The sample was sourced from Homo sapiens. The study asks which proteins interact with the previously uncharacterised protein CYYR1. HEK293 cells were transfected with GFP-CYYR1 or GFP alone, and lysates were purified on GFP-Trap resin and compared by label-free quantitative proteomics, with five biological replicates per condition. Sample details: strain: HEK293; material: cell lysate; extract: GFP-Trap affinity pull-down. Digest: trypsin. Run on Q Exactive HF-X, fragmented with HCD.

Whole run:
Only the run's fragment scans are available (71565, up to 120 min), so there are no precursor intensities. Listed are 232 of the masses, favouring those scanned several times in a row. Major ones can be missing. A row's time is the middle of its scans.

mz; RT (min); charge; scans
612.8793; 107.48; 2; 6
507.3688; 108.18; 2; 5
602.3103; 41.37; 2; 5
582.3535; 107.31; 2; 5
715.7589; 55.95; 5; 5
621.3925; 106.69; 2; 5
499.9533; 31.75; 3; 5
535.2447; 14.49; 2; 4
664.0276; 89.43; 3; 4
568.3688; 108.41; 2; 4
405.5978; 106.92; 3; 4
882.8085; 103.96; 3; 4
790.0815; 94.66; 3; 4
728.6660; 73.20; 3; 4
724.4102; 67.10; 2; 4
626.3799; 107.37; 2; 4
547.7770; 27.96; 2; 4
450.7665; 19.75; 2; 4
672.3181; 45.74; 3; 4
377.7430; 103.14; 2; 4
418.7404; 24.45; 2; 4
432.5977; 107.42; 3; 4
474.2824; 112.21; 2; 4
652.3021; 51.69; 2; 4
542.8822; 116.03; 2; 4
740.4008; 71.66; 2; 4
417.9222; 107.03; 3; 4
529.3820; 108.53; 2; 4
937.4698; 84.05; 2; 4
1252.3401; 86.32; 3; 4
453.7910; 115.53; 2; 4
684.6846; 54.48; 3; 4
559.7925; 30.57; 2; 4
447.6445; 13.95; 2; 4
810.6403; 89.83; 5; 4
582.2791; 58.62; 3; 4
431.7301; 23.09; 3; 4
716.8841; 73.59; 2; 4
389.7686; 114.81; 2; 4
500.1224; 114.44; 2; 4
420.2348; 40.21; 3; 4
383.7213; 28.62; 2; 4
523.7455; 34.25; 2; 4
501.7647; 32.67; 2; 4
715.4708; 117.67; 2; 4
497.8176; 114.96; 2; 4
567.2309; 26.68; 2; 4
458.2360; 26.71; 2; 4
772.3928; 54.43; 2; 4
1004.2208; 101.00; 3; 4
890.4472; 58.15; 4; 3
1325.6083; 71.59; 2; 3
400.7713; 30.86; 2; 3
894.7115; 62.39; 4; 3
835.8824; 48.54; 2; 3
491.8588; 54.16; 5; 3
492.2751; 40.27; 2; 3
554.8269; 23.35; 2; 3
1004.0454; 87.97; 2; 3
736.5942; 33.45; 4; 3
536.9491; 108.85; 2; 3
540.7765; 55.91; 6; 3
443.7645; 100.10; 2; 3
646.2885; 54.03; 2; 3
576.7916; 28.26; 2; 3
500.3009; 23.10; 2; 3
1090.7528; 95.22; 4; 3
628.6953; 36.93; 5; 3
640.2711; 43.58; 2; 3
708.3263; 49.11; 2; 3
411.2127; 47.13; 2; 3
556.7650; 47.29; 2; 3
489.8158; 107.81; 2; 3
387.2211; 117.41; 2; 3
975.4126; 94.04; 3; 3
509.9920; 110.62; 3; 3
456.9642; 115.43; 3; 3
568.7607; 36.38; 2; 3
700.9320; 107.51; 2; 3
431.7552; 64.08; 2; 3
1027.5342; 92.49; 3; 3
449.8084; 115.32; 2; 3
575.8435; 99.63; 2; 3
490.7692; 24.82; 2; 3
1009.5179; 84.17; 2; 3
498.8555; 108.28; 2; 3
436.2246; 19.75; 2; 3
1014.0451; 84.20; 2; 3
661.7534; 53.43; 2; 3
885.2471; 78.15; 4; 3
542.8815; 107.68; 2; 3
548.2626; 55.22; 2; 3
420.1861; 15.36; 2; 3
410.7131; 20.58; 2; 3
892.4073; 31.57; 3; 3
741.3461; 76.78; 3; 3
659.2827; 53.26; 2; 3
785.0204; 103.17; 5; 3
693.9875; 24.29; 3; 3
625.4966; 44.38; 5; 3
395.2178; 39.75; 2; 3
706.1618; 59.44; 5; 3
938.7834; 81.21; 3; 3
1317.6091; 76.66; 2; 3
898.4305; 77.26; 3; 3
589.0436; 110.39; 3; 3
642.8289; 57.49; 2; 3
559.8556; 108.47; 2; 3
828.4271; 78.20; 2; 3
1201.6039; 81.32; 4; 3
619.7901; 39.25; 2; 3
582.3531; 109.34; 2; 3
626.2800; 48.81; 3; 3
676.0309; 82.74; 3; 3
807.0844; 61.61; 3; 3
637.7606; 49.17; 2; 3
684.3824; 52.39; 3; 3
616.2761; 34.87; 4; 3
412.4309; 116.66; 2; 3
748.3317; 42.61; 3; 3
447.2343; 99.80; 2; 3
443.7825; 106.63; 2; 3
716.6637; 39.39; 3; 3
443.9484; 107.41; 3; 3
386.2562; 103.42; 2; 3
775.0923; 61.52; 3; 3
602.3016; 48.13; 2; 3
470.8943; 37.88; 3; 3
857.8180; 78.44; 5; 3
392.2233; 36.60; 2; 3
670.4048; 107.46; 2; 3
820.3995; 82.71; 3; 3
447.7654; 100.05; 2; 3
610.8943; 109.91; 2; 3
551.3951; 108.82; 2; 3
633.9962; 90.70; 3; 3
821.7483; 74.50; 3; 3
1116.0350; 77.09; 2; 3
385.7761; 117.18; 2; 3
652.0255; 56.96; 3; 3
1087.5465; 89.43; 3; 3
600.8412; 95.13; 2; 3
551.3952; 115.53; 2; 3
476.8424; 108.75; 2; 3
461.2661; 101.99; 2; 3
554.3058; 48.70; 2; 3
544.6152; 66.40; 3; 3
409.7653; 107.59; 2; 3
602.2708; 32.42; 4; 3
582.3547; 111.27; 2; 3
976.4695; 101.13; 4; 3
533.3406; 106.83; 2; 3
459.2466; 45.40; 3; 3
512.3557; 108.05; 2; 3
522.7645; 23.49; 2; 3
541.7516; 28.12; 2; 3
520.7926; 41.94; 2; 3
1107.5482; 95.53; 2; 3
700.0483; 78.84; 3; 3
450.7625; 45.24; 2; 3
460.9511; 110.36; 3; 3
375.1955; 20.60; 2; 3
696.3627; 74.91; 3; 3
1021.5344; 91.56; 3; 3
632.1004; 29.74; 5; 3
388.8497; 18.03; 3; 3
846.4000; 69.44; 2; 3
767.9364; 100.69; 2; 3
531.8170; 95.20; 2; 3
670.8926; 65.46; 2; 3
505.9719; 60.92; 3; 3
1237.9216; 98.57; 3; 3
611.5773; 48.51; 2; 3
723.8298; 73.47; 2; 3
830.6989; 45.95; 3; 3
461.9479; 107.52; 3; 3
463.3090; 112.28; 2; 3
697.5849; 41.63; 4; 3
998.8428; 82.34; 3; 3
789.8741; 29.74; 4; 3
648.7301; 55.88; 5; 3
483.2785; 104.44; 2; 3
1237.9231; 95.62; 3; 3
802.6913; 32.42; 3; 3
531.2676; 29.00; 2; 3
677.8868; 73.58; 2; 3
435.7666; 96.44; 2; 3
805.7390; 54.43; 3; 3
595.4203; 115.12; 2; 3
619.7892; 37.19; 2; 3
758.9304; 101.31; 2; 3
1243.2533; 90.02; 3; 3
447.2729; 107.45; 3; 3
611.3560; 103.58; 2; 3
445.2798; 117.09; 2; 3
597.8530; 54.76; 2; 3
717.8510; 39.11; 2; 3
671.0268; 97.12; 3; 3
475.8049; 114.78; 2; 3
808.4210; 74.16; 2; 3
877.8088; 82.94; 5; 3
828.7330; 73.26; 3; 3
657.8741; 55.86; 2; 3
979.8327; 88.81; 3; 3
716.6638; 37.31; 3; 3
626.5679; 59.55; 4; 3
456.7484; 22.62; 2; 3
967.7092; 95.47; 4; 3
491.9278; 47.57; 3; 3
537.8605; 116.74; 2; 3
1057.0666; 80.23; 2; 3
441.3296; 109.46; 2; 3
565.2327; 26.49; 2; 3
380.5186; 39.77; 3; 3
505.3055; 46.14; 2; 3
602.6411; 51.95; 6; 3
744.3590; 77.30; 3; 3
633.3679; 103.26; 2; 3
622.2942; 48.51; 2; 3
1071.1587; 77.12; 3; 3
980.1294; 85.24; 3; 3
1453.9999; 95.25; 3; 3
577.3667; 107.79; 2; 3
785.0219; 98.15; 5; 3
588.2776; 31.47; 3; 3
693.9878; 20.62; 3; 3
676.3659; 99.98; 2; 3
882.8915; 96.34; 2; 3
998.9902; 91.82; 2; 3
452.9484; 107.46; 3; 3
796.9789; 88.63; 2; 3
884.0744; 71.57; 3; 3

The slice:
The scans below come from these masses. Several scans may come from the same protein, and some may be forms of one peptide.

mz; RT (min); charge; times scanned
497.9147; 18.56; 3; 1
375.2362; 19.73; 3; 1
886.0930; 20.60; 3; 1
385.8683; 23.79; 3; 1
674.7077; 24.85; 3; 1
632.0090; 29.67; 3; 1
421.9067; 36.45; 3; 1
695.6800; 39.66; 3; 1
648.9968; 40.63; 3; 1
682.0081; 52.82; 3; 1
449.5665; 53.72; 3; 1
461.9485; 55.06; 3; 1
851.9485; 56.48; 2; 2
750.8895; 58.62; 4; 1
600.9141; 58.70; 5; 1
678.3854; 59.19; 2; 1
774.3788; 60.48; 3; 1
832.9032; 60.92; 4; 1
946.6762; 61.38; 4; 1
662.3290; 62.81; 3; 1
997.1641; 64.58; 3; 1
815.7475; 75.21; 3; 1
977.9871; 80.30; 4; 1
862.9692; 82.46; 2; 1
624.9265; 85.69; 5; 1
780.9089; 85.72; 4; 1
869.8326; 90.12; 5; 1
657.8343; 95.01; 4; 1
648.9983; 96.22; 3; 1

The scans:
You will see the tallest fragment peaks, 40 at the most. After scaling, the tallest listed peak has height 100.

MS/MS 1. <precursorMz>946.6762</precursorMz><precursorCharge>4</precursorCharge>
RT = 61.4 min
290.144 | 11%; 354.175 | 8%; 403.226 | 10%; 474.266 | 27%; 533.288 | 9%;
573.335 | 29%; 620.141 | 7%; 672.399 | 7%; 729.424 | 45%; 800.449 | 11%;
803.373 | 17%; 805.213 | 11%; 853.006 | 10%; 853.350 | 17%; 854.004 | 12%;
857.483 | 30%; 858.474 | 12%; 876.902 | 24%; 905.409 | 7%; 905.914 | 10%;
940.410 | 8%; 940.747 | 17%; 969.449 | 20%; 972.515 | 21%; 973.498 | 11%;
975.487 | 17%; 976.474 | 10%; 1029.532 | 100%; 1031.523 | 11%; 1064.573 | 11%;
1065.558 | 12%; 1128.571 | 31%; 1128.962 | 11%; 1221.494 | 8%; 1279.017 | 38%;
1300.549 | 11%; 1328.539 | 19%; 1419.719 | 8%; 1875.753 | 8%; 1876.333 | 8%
Candidates, best first:
- KLVHD[-18.0106]M[+15.9949]NHPPSGEYFGQCGGCGEDVVGDGAGVVALDR	10%
- KLVHDM[+15.9949]NHPPSGE[-18.0106]YFGQCGGCGEDVVGDGAGVVALDR	10%
- KLVHDM[+15.9949]NHPPSGEYFGQCGGCGE[-18.0106]DVVGDGAGVVALDR	10%
- KLVHDM[+15.9949]NHPPS[-18.0106]GEYFGQCGGCGEDVVGDGAGVVALDR	5%
Interpreted peaks for the first candidate:
- y2, 290.144
- y3, 403.226
- y4, 474.266
- y5, 573.335
- y6, 672.399
- y7, 729.424
- y8, 800.449
- b24^3, 853.006
- y9, 857.483
- y10, 972.515
- y11, 1029.532
- b23^2, 1221.494
- b24^2, 1279.017
- y27-NH3^2, 1300.549
- b25^2, 1328.539

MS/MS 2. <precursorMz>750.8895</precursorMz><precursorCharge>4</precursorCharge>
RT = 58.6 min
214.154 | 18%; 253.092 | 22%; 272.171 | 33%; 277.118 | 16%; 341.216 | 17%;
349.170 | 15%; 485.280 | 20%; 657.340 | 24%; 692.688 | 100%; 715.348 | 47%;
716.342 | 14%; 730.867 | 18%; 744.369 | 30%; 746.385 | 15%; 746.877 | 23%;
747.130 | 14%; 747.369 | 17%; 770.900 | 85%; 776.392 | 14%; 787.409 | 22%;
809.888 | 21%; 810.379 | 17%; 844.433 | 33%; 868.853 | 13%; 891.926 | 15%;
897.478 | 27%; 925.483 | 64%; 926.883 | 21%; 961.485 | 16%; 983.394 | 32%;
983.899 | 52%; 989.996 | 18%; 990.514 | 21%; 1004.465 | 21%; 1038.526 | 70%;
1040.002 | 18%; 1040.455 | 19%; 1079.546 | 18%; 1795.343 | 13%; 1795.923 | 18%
Candidates, best first:
- RGASQASGPLPGPHFPLPGRGEVWGPGYR	60%
Interpreted peaks:
- b8-H2O^2, 349.170
- b14^2, 657.340
- y19^3, 692.688
- b8, 715.348
- b15^2, 730.867
- precursor-H2O^4, 746.385
- y14^2, 770.900
- y15^2, 844.433
- a10, 897.478
- b10, 925.483
- y17^2, 961.485
- y18^2, 989.996
- y19^2, 1038.526
- b12, 1079.546

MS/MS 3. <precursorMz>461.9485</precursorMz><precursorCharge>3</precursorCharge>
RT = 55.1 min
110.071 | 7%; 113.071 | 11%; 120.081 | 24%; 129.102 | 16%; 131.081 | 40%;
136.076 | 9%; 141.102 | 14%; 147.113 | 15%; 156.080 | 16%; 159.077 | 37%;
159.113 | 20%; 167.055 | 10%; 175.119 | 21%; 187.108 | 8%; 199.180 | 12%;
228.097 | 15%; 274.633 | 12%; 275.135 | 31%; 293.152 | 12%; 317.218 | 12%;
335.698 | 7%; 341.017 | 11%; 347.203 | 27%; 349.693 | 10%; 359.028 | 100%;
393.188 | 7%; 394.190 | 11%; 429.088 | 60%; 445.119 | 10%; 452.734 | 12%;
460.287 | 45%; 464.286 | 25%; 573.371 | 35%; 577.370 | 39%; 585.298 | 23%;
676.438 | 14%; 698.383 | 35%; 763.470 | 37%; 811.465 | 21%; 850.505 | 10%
Candidates, best first:
- PTRTEIIILATR	99%
Interpreted peaks:
- y1, 175.119
- b5^2, 293.152
- y3, 347.203
- b6^2, 349.693
- y4, 460.287
- y5, 573.371
- b5, 585.298
- b6, 698.383
- b7, 811.465

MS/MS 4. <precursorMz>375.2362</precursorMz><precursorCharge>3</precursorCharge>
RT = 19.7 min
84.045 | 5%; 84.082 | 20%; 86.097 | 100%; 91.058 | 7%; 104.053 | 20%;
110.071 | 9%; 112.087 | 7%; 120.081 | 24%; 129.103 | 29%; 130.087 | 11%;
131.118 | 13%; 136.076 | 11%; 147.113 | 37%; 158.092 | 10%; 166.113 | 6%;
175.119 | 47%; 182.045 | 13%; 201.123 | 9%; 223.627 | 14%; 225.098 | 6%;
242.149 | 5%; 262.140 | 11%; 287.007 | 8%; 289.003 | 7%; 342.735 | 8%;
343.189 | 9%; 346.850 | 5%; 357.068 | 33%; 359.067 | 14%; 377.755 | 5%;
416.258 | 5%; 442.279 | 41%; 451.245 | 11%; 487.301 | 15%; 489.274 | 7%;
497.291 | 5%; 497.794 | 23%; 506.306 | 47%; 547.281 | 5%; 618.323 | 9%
Candidates, best first: unknown

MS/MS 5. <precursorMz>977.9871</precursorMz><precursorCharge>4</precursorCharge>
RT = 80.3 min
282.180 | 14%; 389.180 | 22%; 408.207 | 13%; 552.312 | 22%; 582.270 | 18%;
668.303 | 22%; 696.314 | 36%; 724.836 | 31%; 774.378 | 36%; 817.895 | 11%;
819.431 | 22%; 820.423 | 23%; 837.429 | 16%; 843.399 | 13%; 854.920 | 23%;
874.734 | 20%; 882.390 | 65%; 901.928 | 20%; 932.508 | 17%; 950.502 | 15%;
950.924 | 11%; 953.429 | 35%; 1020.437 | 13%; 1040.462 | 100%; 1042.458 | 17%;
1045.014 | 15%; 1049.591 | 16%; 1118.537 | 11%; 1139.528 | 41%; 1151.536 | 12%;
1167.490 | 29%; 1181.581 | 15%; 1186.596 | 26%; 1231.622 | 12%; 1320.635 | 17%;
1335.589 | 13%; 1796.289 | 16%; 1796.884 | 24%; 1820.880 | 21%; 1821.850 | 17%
Candidates, best first:
- GRSAFQEEDFPALVSSVPKPGTAPTSLVSAWNSSSSSK	90%
Interpreted peaks:
- internal-PAL, 282.180
- y4, 408.207
- internal-PKPGTA, 552.312
- y6, 582.270
- b12^2, 668.303
- y7, 696.314
- b13^2, 724.836
- b14^2, 774.378
- b15^2, 817.895
- y8, 882.390
- b17-H2O^2, 901.928
- y9, 953.429
- b9, 1020.437
- y10, 1040.462
- y21^2, 1045.014
- y11, 1139.528
- b10, 1167.490
- y24^2, 1181.581
- b23^2, 1186.596
- b26-NH3^2, 1320.635
- b12, 1335.589
- b17, 1820.880

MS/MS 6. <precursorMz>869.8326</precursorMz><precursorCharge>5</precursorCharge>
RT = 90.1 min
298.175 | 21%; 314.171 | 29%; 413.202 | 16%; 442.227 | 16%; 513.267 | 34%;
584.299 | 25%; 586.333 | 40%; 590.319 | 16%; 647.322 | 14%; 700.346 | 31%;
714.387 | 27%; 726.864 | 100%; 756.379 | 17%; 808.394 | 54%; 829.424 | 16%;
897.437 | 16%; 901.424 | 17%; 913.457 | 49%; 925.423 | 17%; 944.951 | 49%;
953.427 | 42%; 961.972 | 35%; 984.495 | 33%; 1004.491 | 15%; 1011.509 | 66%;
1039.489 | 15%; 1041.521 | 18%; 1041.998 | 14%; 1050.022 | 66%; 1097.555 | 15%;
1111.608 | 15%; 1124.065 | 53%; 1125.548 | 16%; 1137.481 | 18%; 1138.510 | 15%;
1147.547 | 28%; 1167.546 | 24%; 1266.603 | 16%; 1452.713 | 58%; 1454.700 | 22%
Candidates, best first:
- YFKELEDLEVDGQKVEVPQPLSWYPEELAWHTNLSR	90%
Interpreted peaks:
- internal-PLS, 298.175
- internal-ELA, 314.171
- y5, 590.319
- y17^3, 700.346
- y12^2, 726.864
- y13^2, 808.394
- b15^2, 897.437
- y14^2, 901.424
- y7, 913.457
- b7, 925.423
- y15^2, 944.951
- b16^2, 961.972
- y8, 984.495
- b17^2, 1011.509
- y17-NH3^2, 1041.521
- y17^2, 1050.022
- b19^2, 1124.065
- b9, 1167.546
- b10, 1266.603
- y12, 1452.713

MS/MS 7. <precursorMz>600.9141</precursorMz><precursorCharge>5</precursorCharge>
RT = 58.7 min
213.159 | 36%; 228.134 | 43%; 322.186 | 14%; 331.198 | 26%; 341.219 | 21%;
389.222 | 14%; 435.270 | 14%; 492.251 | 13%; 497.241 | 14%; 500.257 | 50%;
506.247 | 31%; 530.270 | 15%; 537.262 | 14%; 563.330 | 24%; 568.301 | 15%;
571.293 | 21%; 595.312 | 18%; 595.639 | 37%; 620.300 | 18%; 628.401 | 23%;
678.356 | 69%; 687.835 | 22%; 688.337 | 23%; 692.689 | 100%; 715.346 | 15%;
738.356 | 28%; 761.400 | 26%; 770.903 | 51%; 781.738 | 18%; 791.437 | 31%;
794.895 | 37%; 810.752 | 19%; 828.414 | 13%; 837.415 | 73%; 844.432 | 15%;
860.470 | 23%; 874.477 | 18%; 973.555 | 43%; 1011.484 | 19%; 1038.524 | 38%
Candidates, best first:
- RGASQASGPLPGPHFPLPGRGEVWGPGYR	90%
Interpreted peaks:
- y4, 492.251
- b5, 500.257
- b6, 571.293
- y19^3, 692.689
- b8, 715.346
- y14^2, 770.903
- y22^3, 781.738
- y23^3, 810.752
- y15^2, 844.432
- y19^2, 1038.524
Apparently also in the isolation window: KPLFHGDSEIDQLFR (3+, m/z 601.31): y2 322.186, y3 435.270, y4 563.330, y5 678.356, y6 791.437, b9 1011.484

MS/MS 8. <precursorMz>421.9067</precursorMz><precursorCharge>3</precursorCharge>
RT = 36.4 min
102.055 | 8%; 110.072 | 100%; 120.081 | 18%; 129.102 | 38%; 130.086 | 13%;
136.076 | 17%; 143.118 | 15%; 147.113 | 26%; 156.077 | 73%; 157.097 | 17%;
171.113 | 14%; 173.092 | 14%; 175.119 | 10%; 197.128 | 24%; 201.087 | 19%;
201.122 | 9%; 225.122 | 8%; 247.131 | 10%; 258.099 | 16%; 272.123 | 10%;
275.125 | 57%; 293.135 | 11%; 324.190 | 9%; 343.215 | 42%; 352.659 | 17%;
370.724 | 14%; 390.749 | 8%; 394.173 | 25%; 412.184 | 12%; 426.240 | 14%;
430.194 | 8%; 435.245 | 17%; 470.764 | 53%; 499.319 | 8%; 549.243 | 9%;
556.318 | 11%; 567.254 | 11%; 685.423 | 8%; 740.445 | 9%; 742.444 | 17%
Candidates, best first:
- [-17.0265]-QLVAEAIHSGKK	99%
Interpreted peaks:
- imm E, 102.055
- imm H, 110.072
- y1-H2O, 129.102
- y1-NH3, 130.086
- y1, 147.113
- a2, 197.128
- b2, 225.122
- internal-AEA, 272.123
- b3, 324.190
- y7^2, 370.724
- y8-H2O^2, 426.240
- y8^2, 435.245
- y9^2, 470.764
- y5, 556.318
- y7, 740.445

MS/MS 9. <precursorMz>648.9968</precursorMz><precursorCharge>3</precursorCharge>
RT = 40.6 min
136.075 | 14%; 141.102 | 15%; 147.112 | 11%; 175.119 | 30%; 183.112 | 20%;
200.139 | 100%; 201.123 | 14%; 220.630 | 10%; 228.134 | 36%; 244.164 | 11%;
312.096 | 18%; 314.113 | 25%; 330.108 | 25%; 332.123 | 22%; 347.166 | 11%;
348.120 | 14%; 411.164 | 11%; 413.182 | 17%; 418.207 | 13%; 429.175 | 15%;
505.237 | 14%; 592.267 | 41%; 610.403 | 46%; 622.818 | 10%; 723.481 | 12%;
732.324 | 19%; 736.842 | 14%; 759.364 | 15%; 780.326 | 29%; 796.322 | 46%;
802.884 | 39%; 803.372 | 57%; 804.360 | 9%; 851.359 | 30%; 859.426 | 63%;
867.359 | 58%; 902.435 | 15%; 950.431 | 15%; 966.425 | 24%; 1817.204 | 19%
Candidates, best first:
- NILSSADYVERGQEHVK	90%
Interpreted peaks:
- imm Y, 136.075
- y1, 147.112
- a2, 200.139
- b2, 228.134
- y10^2, 622.818
- y13^2, 759.364
- y14^2, 802.884
- y15^2, 859.426

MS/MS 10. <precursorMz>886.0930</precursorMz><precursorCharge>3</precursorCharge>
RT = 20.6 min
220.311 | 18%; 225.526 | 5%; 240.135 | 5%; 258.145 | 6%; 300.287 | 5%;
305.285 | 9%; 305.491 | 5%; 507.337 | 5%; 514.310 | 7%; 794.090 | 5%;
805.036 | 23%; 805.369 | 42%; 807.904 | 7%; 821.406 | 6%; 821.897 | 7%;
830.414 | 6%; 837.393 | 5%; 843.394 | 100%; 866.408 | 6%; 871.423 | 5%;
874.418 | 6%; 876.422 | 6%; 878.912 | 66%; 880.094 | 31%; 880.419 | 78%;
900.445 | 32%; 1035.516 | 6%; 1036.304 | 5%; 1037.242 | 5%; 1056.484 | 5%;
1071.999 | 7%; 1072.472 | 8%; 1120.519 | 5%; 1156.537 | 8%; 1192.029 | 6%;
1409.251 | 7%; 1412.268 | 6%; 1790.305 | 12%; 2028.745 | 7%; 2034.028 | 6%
Candidates, best first:
- ASVAAQQQEEARRSEDQEEGGRPK	60%
Interpreted peaks:
- b3-H2O, 240.135
- b3, 258.145
- y5, 514.310
- y14^2, 807.904
- b15^2, 821.406
- b16^2, 878.912
- precursor-H2O^3, 880.094
- precursor-NH3^3, 880.419
- y8, 900.445
- y18-NH3^2, 1056.484
- b19^2, 1071.999
- y19-NH3^2, 1120.519

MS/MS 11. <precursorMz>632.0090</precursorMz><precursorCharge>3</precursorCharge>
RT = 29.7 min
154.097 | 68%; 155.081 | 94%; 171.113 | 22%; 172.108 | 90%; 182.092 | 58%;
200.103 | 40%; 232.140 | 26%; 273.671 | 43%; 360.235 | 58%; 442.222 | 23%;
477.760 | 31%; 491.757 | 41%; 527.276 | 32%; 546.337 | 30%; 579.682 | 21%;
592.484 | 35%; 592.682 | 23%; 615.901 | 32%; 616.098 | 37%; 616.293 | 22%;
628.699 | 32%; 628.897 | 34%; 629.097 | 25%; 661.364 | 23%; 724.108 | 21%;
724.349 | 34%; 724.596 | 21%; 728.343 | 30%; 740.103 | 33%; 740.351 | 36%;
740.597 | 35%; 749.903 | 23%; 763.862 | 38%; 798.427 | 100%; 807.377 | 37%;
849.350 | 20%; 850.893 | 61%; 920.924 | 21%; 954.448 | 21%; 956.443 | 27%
Candidates, best first:
- VAQPPLSAQATGSGQPTRK	60%
Interpreted peaks:
- b2, 171.113
- y15^2, 749.903
- y16^2, 798.427

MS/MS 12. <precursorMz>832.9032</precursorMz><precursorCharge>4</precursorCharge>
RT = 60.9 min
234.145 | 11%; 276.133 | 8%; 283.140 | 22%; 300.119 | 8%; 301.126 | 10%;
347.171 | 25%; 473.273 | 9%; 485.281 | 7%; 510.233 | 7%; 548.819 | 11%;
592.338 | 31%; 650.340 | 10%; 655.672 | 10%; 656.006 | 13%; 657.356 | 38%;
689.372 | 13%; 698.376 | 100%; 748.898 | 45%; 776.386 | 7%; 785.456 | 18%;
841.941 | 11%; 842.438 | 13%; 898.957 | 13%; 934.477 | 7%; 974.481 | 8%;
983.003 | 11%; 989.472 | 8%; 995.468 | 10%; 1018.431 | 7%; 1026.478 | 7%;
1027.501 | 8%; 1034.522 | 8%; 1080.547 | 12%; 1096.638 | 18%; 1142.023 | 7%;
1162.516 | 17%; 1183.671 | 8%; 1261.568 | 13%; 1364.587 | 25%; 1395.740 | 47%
Candidates, best first:
- AFQYVETHGEVCPANWTPDSPTIKPSPAASK	99%
Interpreted peaks:
- y2, 234.145
- internal-FQ, 276.133
- internal-PAN, 283.140
- internal-PDS, 300.119
- internal-NW, 301.126
- b3, 347.171
- y5, 473.273
- b4, 510.233
- y11^2, 548.819
- y12^2, 592.338
- y19^3, 655.672
- y19^3 isotope, 656.006
- y7, 657.356
- y14-H2O^2, 689.372
- y14^2, 698.376
- y15^2, 748.898
- y8, 785.456
- y16^2, 841.941
- y16^2 isotope, 842.438
- y17^2, 898.957
- y18^2, 934.477
- y19-NH3^2, 974.481
- y19^2, 983.003
- y20^2, 1034.522
- y11, 1096.638
- b10, 1162.516
- y12, 1183.671
- b11, 1261.568
- b12, 1364.587
- y14, 1395.740

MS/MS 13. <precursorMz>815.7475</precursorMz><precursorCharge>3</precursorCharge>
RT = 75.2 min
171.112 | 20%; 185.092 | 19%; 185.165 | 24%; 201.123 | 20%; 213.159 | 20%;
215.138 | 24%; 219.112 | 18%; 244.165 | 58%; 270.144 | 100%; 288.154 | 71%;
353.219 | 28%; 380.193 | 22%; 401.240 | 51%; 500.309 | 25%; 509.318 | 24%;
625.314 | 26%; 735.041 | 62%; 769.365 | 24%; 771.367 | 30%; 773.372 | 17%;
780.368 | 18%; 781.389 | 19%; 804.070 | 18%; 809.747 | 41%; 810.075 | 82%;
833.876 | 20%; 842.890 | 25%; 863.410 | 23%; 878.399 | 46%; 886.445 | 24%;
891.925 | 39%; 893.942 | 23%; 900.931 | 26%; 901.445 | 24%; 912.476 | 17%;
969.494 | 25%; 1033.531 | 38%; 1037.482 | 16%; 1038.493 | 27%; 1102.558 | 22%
Candidates, best first:
- EIHQDWANREYIEIITSSIK	60%
Interpreted peaks:
- a2, 215.138
- internal-SSI-H2O, 270.144
- internal-SSI, 288.154
- b3, 380.193
- y18^3, 735.041
- b12-H2O^2, 769.365
- precursor-H2O^3, 809.747
- precursor-NH3^3, 810.075
- b13-H2O^2, 833.876
- b13^2, 842.890
- y16^2, 969.494
- y17^2, 1033.531

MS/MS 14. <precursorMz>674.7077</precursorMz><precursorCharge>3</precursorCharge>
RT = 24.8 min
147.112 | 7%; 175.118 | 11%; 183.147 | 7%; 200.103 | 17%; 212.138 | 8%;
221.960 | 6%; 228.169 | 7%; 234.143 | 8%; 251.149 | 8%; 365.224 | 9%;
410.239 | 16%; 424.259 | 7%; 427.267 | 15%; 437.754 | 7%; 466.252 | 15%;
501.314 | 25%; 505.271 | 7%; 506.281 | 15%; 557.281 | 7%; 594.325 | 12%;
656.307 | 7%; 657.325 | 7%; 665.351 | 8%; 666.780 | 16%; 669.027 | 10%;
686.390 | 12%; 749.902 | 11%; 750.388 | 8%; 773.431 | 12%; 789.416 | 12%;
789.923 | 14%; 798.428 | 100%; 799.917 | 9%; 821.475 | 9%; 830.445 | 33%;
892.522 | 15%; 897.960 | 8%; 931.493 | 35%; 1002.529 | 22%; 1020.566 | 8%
Candidates, best first:
- KVAQPPLSAQATGSGQPTRK	99%
Interpreted peaks:
- y1, 147.112
- internal-AQ, 200.103
- b2, 228.169
- b4-NH3, 410.239
- b4, 427.267
- b9-H2O^2, 437.754
- y9^2, 466.252
- y4, 501.314
- y11-NH3^2, 557.281
- internal-PPLSAQ, 594.325
- precursor-NH3^3, 669.027
- y6, 686.390
- y15^2, 749.902
- y7, 773.431
- y16-H2O^2, 789.416
- y16-NH3^2, 789.923
- y16^2, 798.428
- b8, 821.475
- y8, 830.445
- b9, 892.522
- y18^2, 897.960
- y9, 931.493
- y10, 1002.529
- b10, 1020.566

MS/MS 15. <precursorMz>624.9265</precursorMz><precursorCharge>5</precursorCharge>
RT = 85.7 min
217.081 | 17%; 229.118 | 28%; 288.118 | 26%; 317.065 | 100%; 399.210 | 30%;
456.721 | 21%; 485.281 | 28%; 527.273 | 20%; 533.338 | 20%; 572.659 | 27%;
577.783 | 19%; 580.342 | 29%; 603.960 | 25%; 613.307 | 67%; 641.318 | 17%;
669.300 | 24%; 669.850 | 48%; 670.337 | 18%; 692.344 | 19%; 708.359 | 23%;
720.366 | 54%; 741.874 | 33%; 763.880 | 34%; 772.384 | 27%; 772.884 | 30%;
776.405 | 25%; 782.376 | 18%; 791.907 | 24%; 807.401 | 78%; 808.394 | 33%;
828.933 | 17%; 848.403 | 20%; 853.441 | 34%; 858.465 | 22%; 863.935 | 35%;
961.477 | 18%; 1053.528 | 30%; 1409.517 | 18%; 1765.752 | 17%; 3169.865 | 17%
Candidates, best first:
- GGLRPGSLDAEIDLLSSTLAELN[+0.9840]GGRGHASR	85%
Interpreted peaks:
- internal-LD, 229.118
- y8^2, 399.210
- y9^2, 456.721
- y5, 527.273
- y11^2, 577.783
- y12^2, 613.307
- b13^2, 641.318
- y13^2, 669.850
- y14^2, 720.366
- y15^2, 763.880
- y16^2, 807.401
- b9, 853.441
- y17^2, 863.935
- b11, 1053.528

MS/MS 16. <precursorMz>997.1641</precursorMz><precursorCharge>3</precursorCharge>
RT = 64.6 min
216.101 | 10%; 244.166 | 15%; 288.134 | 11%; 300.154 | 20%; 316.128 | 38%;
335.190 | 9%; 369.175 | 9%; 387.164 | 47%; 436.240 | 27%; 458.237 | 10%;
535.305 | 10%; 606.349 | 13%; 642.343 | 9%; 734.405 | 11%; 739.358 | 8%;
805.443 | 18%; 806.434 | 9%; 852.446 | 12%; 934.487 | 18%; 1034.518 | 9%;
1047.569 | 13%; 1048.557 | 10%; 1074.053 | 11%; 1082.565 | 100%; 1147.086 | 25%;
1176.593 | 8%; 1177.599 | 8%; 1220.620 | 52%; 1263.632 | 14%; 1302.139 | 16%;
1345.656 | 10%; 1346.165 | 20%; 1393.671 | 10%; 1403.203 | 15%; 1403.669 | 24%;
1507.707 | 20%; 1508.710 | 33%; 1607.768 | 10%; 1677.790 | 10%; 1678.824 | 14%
Candidates, best first:
- ALN[+0.9840]SYFEPPVEESALERRPETISEPK	90%
Interpreted peaks:
- y2, 244.166
- b3, 300.154
- b4-H2O, 369.175
- y19-NH3^2, 1074.053
- y19^2, 1082.565
- y20^2, 1147.086
- y21^2, 1220.620
- y22^2, 1302.139
- y23^2, 1345.656
- y23^2 isotope, 1346.165
- y24^2, 1403.203

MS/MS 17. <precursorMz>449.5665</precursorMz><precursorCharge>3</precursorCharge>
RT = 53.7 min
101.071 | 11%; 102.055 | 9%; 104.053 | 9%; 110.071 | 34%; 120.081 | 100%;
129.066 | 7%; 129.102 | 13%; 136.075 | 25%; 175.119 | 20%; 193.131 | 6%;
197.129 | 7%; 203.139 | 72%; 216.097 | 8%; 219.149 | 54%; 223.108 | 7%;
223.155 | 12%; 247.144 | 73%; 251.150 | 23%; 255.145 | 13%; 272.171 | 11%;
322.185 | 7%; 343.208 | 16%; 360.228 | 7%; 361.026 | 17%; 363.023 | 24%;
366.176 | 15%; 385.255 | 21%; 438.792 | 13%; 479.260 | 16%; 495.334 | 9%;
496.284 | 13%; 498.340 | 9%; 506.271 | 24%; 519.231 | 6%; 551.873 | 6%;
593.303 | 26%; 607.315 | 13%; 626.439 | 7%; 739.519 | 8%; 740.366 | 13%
Candidates, best first:
- HIDLQFSYAPR	99%
Interpreted peaks:
- imm Q, 101.071
- imm H, 110.071
- imm F, 120.081
- imm Y, 136.075
- y1, 175.119
- a2, 223.155
- b2, 251.150
- y2-NH3, 255.145
- y2, 272.171
- y3, 343.208
- b3, 366.176
- b4, 479.260
- y4, 506.271
- y5, 593.303
- b5, 607.315
- y6, 740.366

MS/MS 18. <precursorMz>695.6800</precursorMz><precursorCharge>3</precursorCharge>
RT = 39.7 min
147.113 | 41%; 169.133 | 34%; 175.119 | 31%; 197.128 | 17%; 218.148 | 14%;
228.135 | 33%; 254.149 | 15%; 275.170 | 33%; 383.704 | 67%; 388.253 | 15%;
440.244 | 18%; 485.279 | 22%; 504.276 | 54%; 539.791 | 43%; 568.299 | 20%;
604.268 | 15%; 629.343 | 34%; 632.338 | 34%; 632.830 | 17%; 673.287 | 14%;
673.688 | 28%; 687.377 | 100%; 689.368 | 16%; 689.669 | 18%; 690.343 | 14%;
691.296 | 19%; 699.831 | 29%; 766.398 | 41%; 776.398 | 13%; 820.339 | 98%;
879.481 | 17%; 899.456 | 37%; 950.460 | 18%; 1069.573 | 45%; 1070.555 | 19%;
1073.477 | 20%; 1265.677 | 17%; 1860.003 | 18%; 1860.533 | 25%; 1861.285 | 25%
Candidates, best first:
- RSDSASSEPVGIYQGFEKK	90%
Interpreted peaks:
- y1, 147.113
- internal-PVG, 254.149
- b6, 604.268
- b7-H2O, 673.287
- precursor-H2O^3, 689.669
- b7, 691.296
- y14-NH3^2, 776.398
- b8, 820.339
- y7, 899.456
- y9, 1069.573
- b11, 1073.477
- y11, 1265.677

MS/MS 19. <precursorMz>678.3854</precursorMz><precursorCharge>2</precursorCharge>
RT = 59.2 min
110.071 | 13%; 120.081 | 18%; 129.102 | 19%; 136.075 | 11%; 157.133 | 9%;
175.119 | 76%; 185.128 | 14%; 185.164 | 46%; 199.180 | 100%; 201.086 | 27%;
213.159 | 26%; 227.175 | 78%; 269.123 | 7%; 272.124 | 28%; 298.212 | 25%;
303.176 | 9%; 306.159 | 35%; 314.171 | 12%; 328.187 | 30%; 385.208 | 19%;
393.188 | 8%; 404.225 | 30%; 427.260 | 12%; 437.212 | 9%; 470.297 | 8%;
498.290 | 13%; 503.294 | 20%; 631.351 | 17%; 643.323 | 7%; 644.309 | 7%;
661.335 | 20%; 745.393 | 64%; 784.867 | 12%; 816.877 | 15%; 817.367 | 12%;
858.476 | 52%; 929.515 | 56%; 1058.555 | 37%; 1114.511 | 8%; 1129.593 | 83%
Candidates, best first:
- LLAEALNQVTQR	99%
Interpreted peaks:
- internal-LA-CO, 157.133
- y1, 175.119
- internal-LA, 185.128
- a2, 199.180
- internal-AE, 201.086
- b2, 227.175
- internal-AEA, 272.124
- b3, 298.212
- y2, 303.176
- internal-LAE, 314.171
- internal-LAEA, 385.208
- y3, 404.225
- a5, 470.297
- b5, 498.290
- y4, 503.294
- y5, 631.351
- y6, 745.393
- y7, 858.476
- y8, 929.515
- y9, 1058.555
- y10, 1129.593

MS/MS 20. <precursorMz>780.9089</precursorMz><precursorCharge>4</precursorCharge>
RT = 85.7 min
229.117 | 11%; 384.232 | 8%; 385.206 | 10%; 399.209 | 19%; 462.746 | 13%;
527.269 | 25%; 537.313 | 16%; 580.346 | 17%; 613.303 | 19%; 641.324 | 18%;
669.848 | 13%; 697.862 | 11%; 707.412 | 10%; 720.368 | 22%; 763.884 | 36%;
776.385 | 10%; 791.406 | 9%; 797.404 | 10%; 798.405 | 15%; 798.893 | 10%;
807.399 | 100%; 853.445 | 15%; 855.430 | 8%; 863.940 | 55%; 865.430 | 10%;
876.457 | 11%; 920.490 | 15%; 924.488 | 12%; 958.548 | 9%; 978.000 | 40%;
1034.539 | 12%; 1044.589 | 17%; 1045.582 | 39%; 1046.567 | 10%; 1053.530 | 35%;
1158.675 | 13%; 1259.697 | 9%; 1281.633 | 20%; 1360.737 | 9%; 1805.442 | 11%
Same neutral mass as scan 15, at another charge and at about the same time. Shared peaks include scan 15's y5, y8^2, y12^2, y13^2, y14^2, y15^2, y16^2 and y17^2.
Candidates, best first:
- GGLRPGSLDAEIDLLSSTLAELN[+0.9840]GGRGHASR	85%
Interpreted peaks:
- internal-LD, 229.117
- b4, 384.232
- y8^2, 399.209
- b10^2, 462.746
- y5, 527.269
- y12^2, 613.303
- b13^2, 641.324
- y13^2, 669.848
- b14^2, 697.862
- y14^2, 720.368
- y15^2, 763.884
- y8, 797.404
- y16-H2O^2, 798.405
- y16-NH3^2, 798.893
- y16^2, 807.399
- b9, 853.445
- y17-NH3^2, 855.430
- y17^2, 863.940
- y18^2, 920.490
- b10, 924.488
- y19^2, 978.000
- y20^2, 1034.539
- b11, 1053.530
- b13, 1281.633

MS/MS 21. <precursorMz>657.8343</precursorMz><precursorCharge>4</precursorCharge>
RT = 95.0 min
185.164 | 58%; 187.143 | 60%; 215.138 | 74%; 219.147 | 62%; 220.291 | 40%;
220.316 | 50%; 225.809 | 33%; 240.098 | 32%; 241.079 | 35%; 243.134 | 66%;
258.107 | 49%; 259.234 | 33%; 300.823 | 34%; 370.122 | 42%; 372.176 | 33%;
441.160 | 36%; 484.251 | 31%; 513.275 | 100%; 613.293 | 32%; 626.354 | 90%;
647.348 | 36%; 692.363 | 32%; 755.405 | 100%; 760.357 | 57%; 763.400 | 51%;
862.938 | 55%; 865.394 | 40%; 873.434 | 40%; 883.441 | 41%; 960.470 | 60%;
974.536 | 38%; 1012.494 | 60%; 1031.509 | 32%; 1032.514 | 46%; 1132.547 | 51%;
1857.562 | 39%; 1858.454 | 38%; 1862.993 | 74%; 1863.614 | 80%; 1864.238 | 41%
Candidates, best first:
- VREQLEQELEELTASLFEEAHK	99%
Interpreted peaks:
- y6-NH3^2, 372.176
- y4, 484.251
- b4, 513.275
- y5, 613.293
- b5, 626.354
- b6, 755.405
- y6, 760.357
- y7, 873.434
- b7, 883.441
- y8, 960.470
- b8, 1012.494
- y9, 1031.509
- y10, 1132.547

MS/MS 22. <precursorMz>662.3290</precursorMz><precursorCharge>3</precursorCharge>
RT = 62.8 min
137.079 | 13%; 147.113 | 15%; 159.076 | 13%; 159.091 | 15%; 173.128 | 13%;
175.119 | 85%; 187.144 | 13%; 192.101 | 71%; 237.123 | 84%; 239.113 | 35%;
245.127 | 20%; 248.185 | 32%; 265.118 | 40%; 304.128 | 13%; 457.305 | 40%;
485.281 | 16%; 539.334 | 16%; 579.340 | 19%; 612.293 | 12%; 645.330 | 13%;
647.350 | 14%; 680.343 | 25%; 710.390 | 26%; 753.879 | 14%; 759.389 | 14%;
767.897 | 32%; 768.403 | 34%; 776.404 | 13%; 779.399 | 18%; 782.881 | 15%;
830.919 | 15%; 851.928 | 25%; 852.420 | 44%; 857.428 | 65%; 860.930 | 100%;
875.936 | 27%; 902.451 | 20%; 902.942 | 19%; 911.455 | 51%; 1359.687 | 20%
Candidates, best first:
- YTGEDFDEDLRTVLRR	90%
Interpreted peaks:
- internal-TG, 159.076
- y1, 175.119
- a2, 237.123
- b2, 265.118
- b3-H2O, 304.128
- y7^2, 457.305
- y9^2, 579.340
- y11^2, 710.390
- y12-NH3^2, 759.389
- y12^2, 767.897
- y12^2 isotope, 768.403
- y14-H2O^2, 851.928
- y14-NH3^2, 852.420
- y14^2, 860.930
- y15-H2O^2, 902.451
- y15-NH3^2, 902.942
- y15^2, 911.455

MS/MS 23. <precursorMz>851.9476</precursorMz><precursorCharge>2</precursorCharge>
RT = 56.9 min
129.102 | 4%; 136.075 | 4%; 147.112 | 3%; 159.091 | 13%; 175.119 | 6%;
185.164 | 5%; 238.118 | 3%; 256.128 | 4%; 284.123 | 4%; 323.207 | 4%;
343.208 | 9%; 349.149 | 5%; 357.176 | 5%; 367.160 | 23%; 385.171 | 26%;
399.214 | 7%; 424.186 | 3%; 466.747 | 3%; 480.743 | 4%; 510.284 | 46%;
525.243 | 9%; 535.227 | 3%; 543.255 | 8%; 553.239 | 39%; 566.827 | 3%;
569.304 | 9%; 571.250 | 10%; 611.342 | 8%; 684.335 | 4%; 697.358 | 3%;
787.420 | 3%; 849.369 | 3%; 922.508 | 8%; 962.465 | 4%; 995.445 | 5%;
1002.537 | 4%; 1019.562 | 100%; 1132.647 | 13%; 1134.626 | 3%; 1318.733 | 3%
Candidates, best first:
- [+42.0106]-SGPTWLPPKQPEPAR	99%
Interpreted peaks:
- imm W, 159.091
- y1, 175.119
- a3, 256.128
- b3, 284.123
- internal-PPK, 323.207
- y3, 343.208
- a4, 357.176
- b4-H2O, 367.160
- b4, 385.171
- y9^2, 510.284
- a5, 543.255
- b5-H2O, 553.239
- y10^2, 566.827
- y5, 569.304
- b5, 571.250
- b6, 684.335
- y6, 697.358
- y14^2, 787.420
- y8, 922.508
- y9-NH3, 1002.537
- y9, 1019.562
- y10, 1132.647
- y11, 1318.733

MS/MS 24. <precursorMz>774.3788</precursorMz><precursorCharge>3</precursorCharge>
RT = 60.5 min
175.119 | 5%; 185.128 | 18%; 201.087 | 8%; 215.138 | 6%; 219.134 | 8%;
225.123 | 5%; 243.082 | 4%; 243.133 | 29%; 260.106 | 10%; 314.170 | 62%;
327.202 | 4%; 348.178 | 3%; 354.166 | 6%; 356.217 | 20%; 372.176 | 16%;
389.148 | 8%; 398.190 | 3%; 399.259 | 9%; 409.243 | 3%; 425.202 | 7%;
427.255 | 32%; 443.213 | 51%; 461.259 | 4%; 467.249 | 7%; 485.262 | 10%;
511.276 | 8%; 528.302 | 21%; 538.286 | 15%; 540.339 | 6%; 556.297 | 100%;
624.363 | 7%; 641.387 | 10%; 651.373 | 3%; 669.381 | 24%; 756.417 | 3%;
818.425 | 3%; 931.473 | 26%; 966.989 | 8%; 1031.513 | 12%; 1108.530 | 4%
Candidates, best first:
- MQEAPESATVIFAGDTNLRDR	90%
Interpreted peaks:
- y1, 175.119
- b2-NH3, 243.082
- b2, 260.106
- b3, 389.148
- y6-H2O, 756.417
- y15^2, 818.425
- y17^2, 931.473
- y18^2, 966.989
- y19^2, 1031.513

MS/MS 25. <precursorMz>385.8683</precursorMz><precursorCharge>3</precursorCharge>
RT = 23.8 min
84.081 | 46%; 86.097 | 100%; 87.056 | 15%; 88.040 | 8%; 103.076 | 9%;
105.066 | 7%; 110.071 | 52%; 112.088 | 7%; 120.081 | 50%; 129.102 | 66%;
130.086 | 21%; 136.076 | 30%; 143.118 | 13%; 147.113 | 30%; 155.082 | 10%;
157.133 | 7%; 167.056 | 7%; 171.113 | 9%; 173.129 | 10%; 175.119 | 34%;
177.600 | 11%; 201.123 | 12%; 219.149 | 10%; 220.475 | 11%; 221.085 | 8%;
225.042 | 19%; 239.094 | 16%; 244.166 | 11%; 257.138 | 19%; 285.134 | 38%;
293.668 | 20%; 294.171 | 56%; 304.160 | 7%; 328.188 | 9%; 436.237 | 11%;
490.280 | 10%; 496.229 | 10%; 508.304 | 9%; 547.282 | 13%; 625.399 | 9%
Candidates, best first:
- HFPNIDREK	99%
Interpreted peaks:
- imm K-NH3, 84.081
- imm L/I, 86.097
- imm N, 87.056
- imm D, 88.040
- imm H, 110.071
- imm R-NH3, 112.088
- imm F, 120.081
- y1-H2O, 129.102
- y1-NH3, 130.086
- y1, 147.113
- a2, 257.138
- b2, 285.134
- y7^2, 436.237
- b4, 496.229
- y4, 547.282

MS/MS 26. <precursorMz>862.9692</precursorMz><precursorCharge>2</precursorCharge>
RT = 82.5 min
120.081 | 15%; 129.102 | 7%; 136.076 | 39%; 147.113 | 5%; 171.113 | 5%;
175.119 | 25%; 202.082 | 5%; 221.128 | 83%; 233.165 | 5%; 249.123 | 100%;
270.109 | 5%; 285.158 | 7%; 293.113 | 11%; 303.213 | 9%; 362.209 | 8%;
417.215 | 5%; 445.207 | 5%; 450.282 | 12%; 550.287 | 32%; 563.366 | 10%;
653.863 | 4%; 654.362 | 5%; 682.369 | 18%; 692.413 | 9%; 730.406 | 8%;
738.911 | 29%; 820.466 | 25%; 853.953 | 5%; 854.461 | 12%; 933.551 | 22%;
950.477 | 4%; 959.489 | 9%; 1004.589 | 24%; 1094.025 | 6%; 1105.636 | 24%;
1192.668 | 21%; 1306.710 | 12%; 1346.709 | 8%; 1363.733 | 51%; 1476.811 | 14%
Candidates, best first:
- KHNVELGITISSPSSR	60%
Interpreted peaks:
- y1, 175.119
- precursor-H2O^2, 853.953
- precursor-NH3^2, 854.461
- b10, 1105.636
- b11, 1192.668

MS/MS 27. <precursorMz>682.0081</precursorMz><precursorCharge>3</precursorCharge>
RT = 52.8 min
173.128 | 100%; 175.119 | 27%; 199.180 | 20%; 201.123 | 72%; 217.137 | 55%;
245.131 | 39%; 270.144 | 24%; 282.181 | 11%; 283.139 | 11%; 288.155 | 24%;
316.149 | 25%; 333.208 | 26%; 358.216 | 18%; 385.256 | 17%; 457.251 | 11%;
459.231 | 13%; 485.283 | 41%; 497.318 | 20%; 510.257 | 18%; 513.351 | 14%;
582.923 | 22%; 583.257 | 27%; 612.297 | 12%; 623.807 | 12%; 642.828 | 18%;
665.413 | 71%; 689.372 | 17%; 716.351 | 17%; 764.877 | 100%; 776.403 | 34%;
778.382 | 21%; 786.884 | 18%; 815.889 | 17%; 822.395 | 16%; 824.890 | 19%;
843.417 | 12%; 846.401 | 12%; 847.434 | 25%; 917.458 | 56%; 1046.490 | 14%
Candidates, best first:
- SLSLDPGQSLEPHPEGPQR	99%
Interpreted peaks:
- a2, 173.128
- y1, 175.119
- b2, 201.123
- b3-H2O, 270.144
- internal-PGQ, 283.139
- b3, 288.155
- internal-SLD, 316.149
- y4, 457.251
- y8^2, 459.231
- internal-PGQSLE, 612.297
- y11^2, 623.807
- y13^2, 716.351
- y14^2, 764.877
- y15^2, 822.395
- y8, 917.458
- y9, 1046.490

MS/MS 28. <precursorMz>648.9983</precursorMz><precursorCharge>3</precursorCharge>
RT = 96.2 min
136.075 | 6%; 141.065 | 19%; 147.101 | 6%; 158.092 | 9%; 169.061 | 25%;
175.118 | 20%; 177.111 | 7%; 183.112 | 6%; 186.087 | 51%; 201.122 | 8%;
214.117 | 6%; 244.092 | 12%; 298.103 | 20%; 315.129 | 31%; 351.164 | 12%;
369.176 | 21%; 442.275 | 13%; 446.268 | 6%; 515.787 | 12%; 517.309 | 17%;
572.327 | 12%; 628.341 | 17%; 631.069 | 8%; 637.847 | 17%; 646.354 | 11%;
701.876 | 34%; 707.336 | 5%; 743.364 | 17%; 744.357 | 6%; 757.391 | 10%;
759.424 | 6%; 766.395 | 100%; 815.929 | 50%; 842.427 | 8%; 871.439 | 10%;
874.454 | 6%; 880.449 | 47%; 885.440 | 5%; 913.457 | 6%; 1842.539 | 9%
Candidates, best first:
- ANEVEQMIRDLEASIAR	99%
Interpreted peaks:
- a2, 158.092
- b2-NH3, 169.061
- y1, 175.118
- internal-SI-H2O, 183.112
- b2, 186.087
- internal-SI, 201.122
- internal-NE, 244.092
- b3-NH3, 298.103
- b3, 315.129
- y4, 446.268
- y9^2, 515.787
- y5, 517.309
- y10^2, 572.327
- y6-H2O, 628.341
- y11^2, 637.847
- y6, 646.354
- y12^2, 701.876
- y13-H2O^2, 757.391
- y7, 759.424
- y13^2, 766.395
- y14^2, 815.929
- y15-H2O^2, 871.439
- y8, 874.454
- y15^2, 880.449

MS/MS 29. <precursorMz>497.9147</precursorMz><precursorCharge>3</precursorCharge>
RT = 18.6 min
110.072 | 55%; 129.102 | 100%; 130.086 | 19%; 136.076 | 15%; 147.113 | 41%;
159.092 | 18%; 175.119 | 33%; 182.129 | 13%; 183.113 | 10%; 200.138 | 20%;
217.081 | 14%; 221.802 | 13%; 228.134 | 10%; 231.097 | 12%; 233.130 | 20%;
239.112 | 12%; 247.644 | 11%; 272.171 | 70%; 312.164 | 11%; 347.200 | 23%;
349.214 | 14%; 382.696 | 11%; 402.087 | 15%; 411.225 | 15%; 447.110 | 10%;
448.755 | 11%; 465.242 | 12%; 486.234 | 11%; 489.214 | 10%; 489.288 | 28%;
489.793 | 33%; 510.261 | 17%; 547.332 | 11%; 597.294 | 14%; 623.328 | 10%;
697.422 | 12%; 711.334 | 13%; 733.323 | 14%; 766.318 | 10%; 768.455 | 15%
Candidates, best first:
- RHLSEGTNSYATR	99%
Interpreted peaks:
- imm H, 110.072
- imm Y, 136.076
- y1, 175.119
- b4^2, 247.644
- b5^2, 312.164
- y3, 347.200
- y4, 510.261
- y5, 597.294
- b5, 623.328
- y6, 711.334

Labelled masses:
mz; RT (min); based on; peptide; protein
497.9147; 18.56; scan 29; RHLSEGTNSYATR; MORC3
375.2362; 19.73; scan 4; unassigned; -
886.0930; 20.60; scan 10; ASVAAQQQEEARRSEDQEEGGRPK (uncertain); ZNF598, if the peptide is right
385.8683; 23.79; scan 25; HFPNIDREK; DYNC1H1
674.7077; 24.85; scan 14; KVAQPPLSAQATGSGQPTRK; ZNF598
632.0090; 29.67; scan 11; VAQPPLSAQATGSGQPTRK (uncertain); ZNF598, if the peptide is right
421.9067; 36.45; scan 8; [-17.0265]-QLVAEAIHSGKK; SLC4A1AP
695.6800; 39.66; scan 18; RSDSASSEPVGIYQGFEKK; PRKCD
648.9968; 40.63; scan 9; NILSSADYVERGQEHVK; STX4
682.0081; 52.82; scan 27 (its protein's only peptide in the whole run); SLSLDPGQSLEPHPEGPQR; FGD1 (rests on one peptide)
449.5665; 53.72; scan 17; HIDLQFSYAPR; ZNF598
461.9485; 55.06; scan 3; PTRTEIIILATR; RPS3
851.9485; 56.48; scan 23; [+42.0106]-SGPTWLPPKQPEPAR; TRIP6
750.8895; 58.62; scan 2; RGASQASGPLPGPHFPLPGRGEVWGPGYR (uncertain); TRIP6, if the peptide is right
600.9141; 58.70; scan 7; RGASQASGPLPGPHFPLPGRGEVWGPGYR; TRIP6
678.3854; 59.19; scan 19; LLAEALNQVTQR; PRKCD
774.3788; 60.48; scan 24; MQEAPESATVIFAGDTNLRDR; TDP2
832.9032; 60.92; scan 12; AFQYVETHGEVCPANWTPDSPTIKPSPAASK; PRDX3
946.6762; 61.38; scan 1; KLVHD[-18.0106]M[+15.9949]NHPPSGEYFGQCGGCGEDVVGDGAGVVALDR (only a guess); TRIP6, if the peptide is right
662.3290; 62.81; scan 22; YTGEDFDEDLRTVLRR; DYNC1H1
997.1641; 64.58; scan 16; ALN[+0.9840]SYFEPPVEESALERRPETISEPK; TDP2
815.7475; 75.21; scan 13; EIHQDWANREYIEIITSSIK (uncertain); BRK1, if the peptide is right
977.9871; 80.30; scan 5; GRSAFQEEDFPALVSSVPKPGTAPTSLVSAWNSSSSSK; ZNF598
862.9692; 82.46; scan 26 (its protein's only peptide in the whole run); KHNVELGITISSPSSR (uncertain); GRIP1, if the peptide is right (rests on one peptide)
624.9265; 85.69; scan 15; GGLRPGSLDAEIDLLSSTLAELN[+0.9840]GGRGHASR; TRIP6
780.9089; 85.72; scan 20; GGLRPGSLDAEIDLLSSTLAELN[+0.9840]GGRGHASR; TRIP6
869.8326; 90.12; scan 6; YFKELEDLEVDGQKVEVPQPLSWYPEELAWHTNLSR; NSUN2
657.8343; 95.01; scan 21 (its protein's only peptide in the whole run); VREQLEQELEELTASLFEEAHK; RAB3IL1 (rests on one peptide)
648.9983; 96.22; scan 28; ANEVEQMIRDLEASIAR; DYNC1H1

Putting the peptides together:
- Scans 5, 14 and 17: 3 peptides of E3 ubiquitin-protein ligase ZNF598 (ZNF598, Q86UK7). These scans cover residues 282-292 and 477-534 of its 904 residues. Scans 10 and 11 may belong here too.
- Scans 7, 15, 20 and 23: 3 peptides of Thyroid receptor-interacting protein 6 (TRIP6, Q15654). These scans cover residues 2-16, 86-116 and 186-214 of its 476 residues. Scans 1 and 2 may belong here too.
- Scans 16 and 24: 2 peptides of Tyrosyl-DNA phosphodiesterase 2 (TDP2, O95551). These scans cover residues 57-82 and 248-268 of its 362 residues.
- Scans 18 and 19: 2 peptides of Protein kinase C delta type (PRKCD, Q05655). These scans cover residues 286-297 and 301-319 of its 676 residues.
- Scans 22, 25 and 28: 3 peptides of Cytoplasmic dynein 1 heavy chain 1 (DYNC1H1, Q14204). These scans cover residues 2857-2865, 2967-2982 and 3430-3446 of its 4646 residues.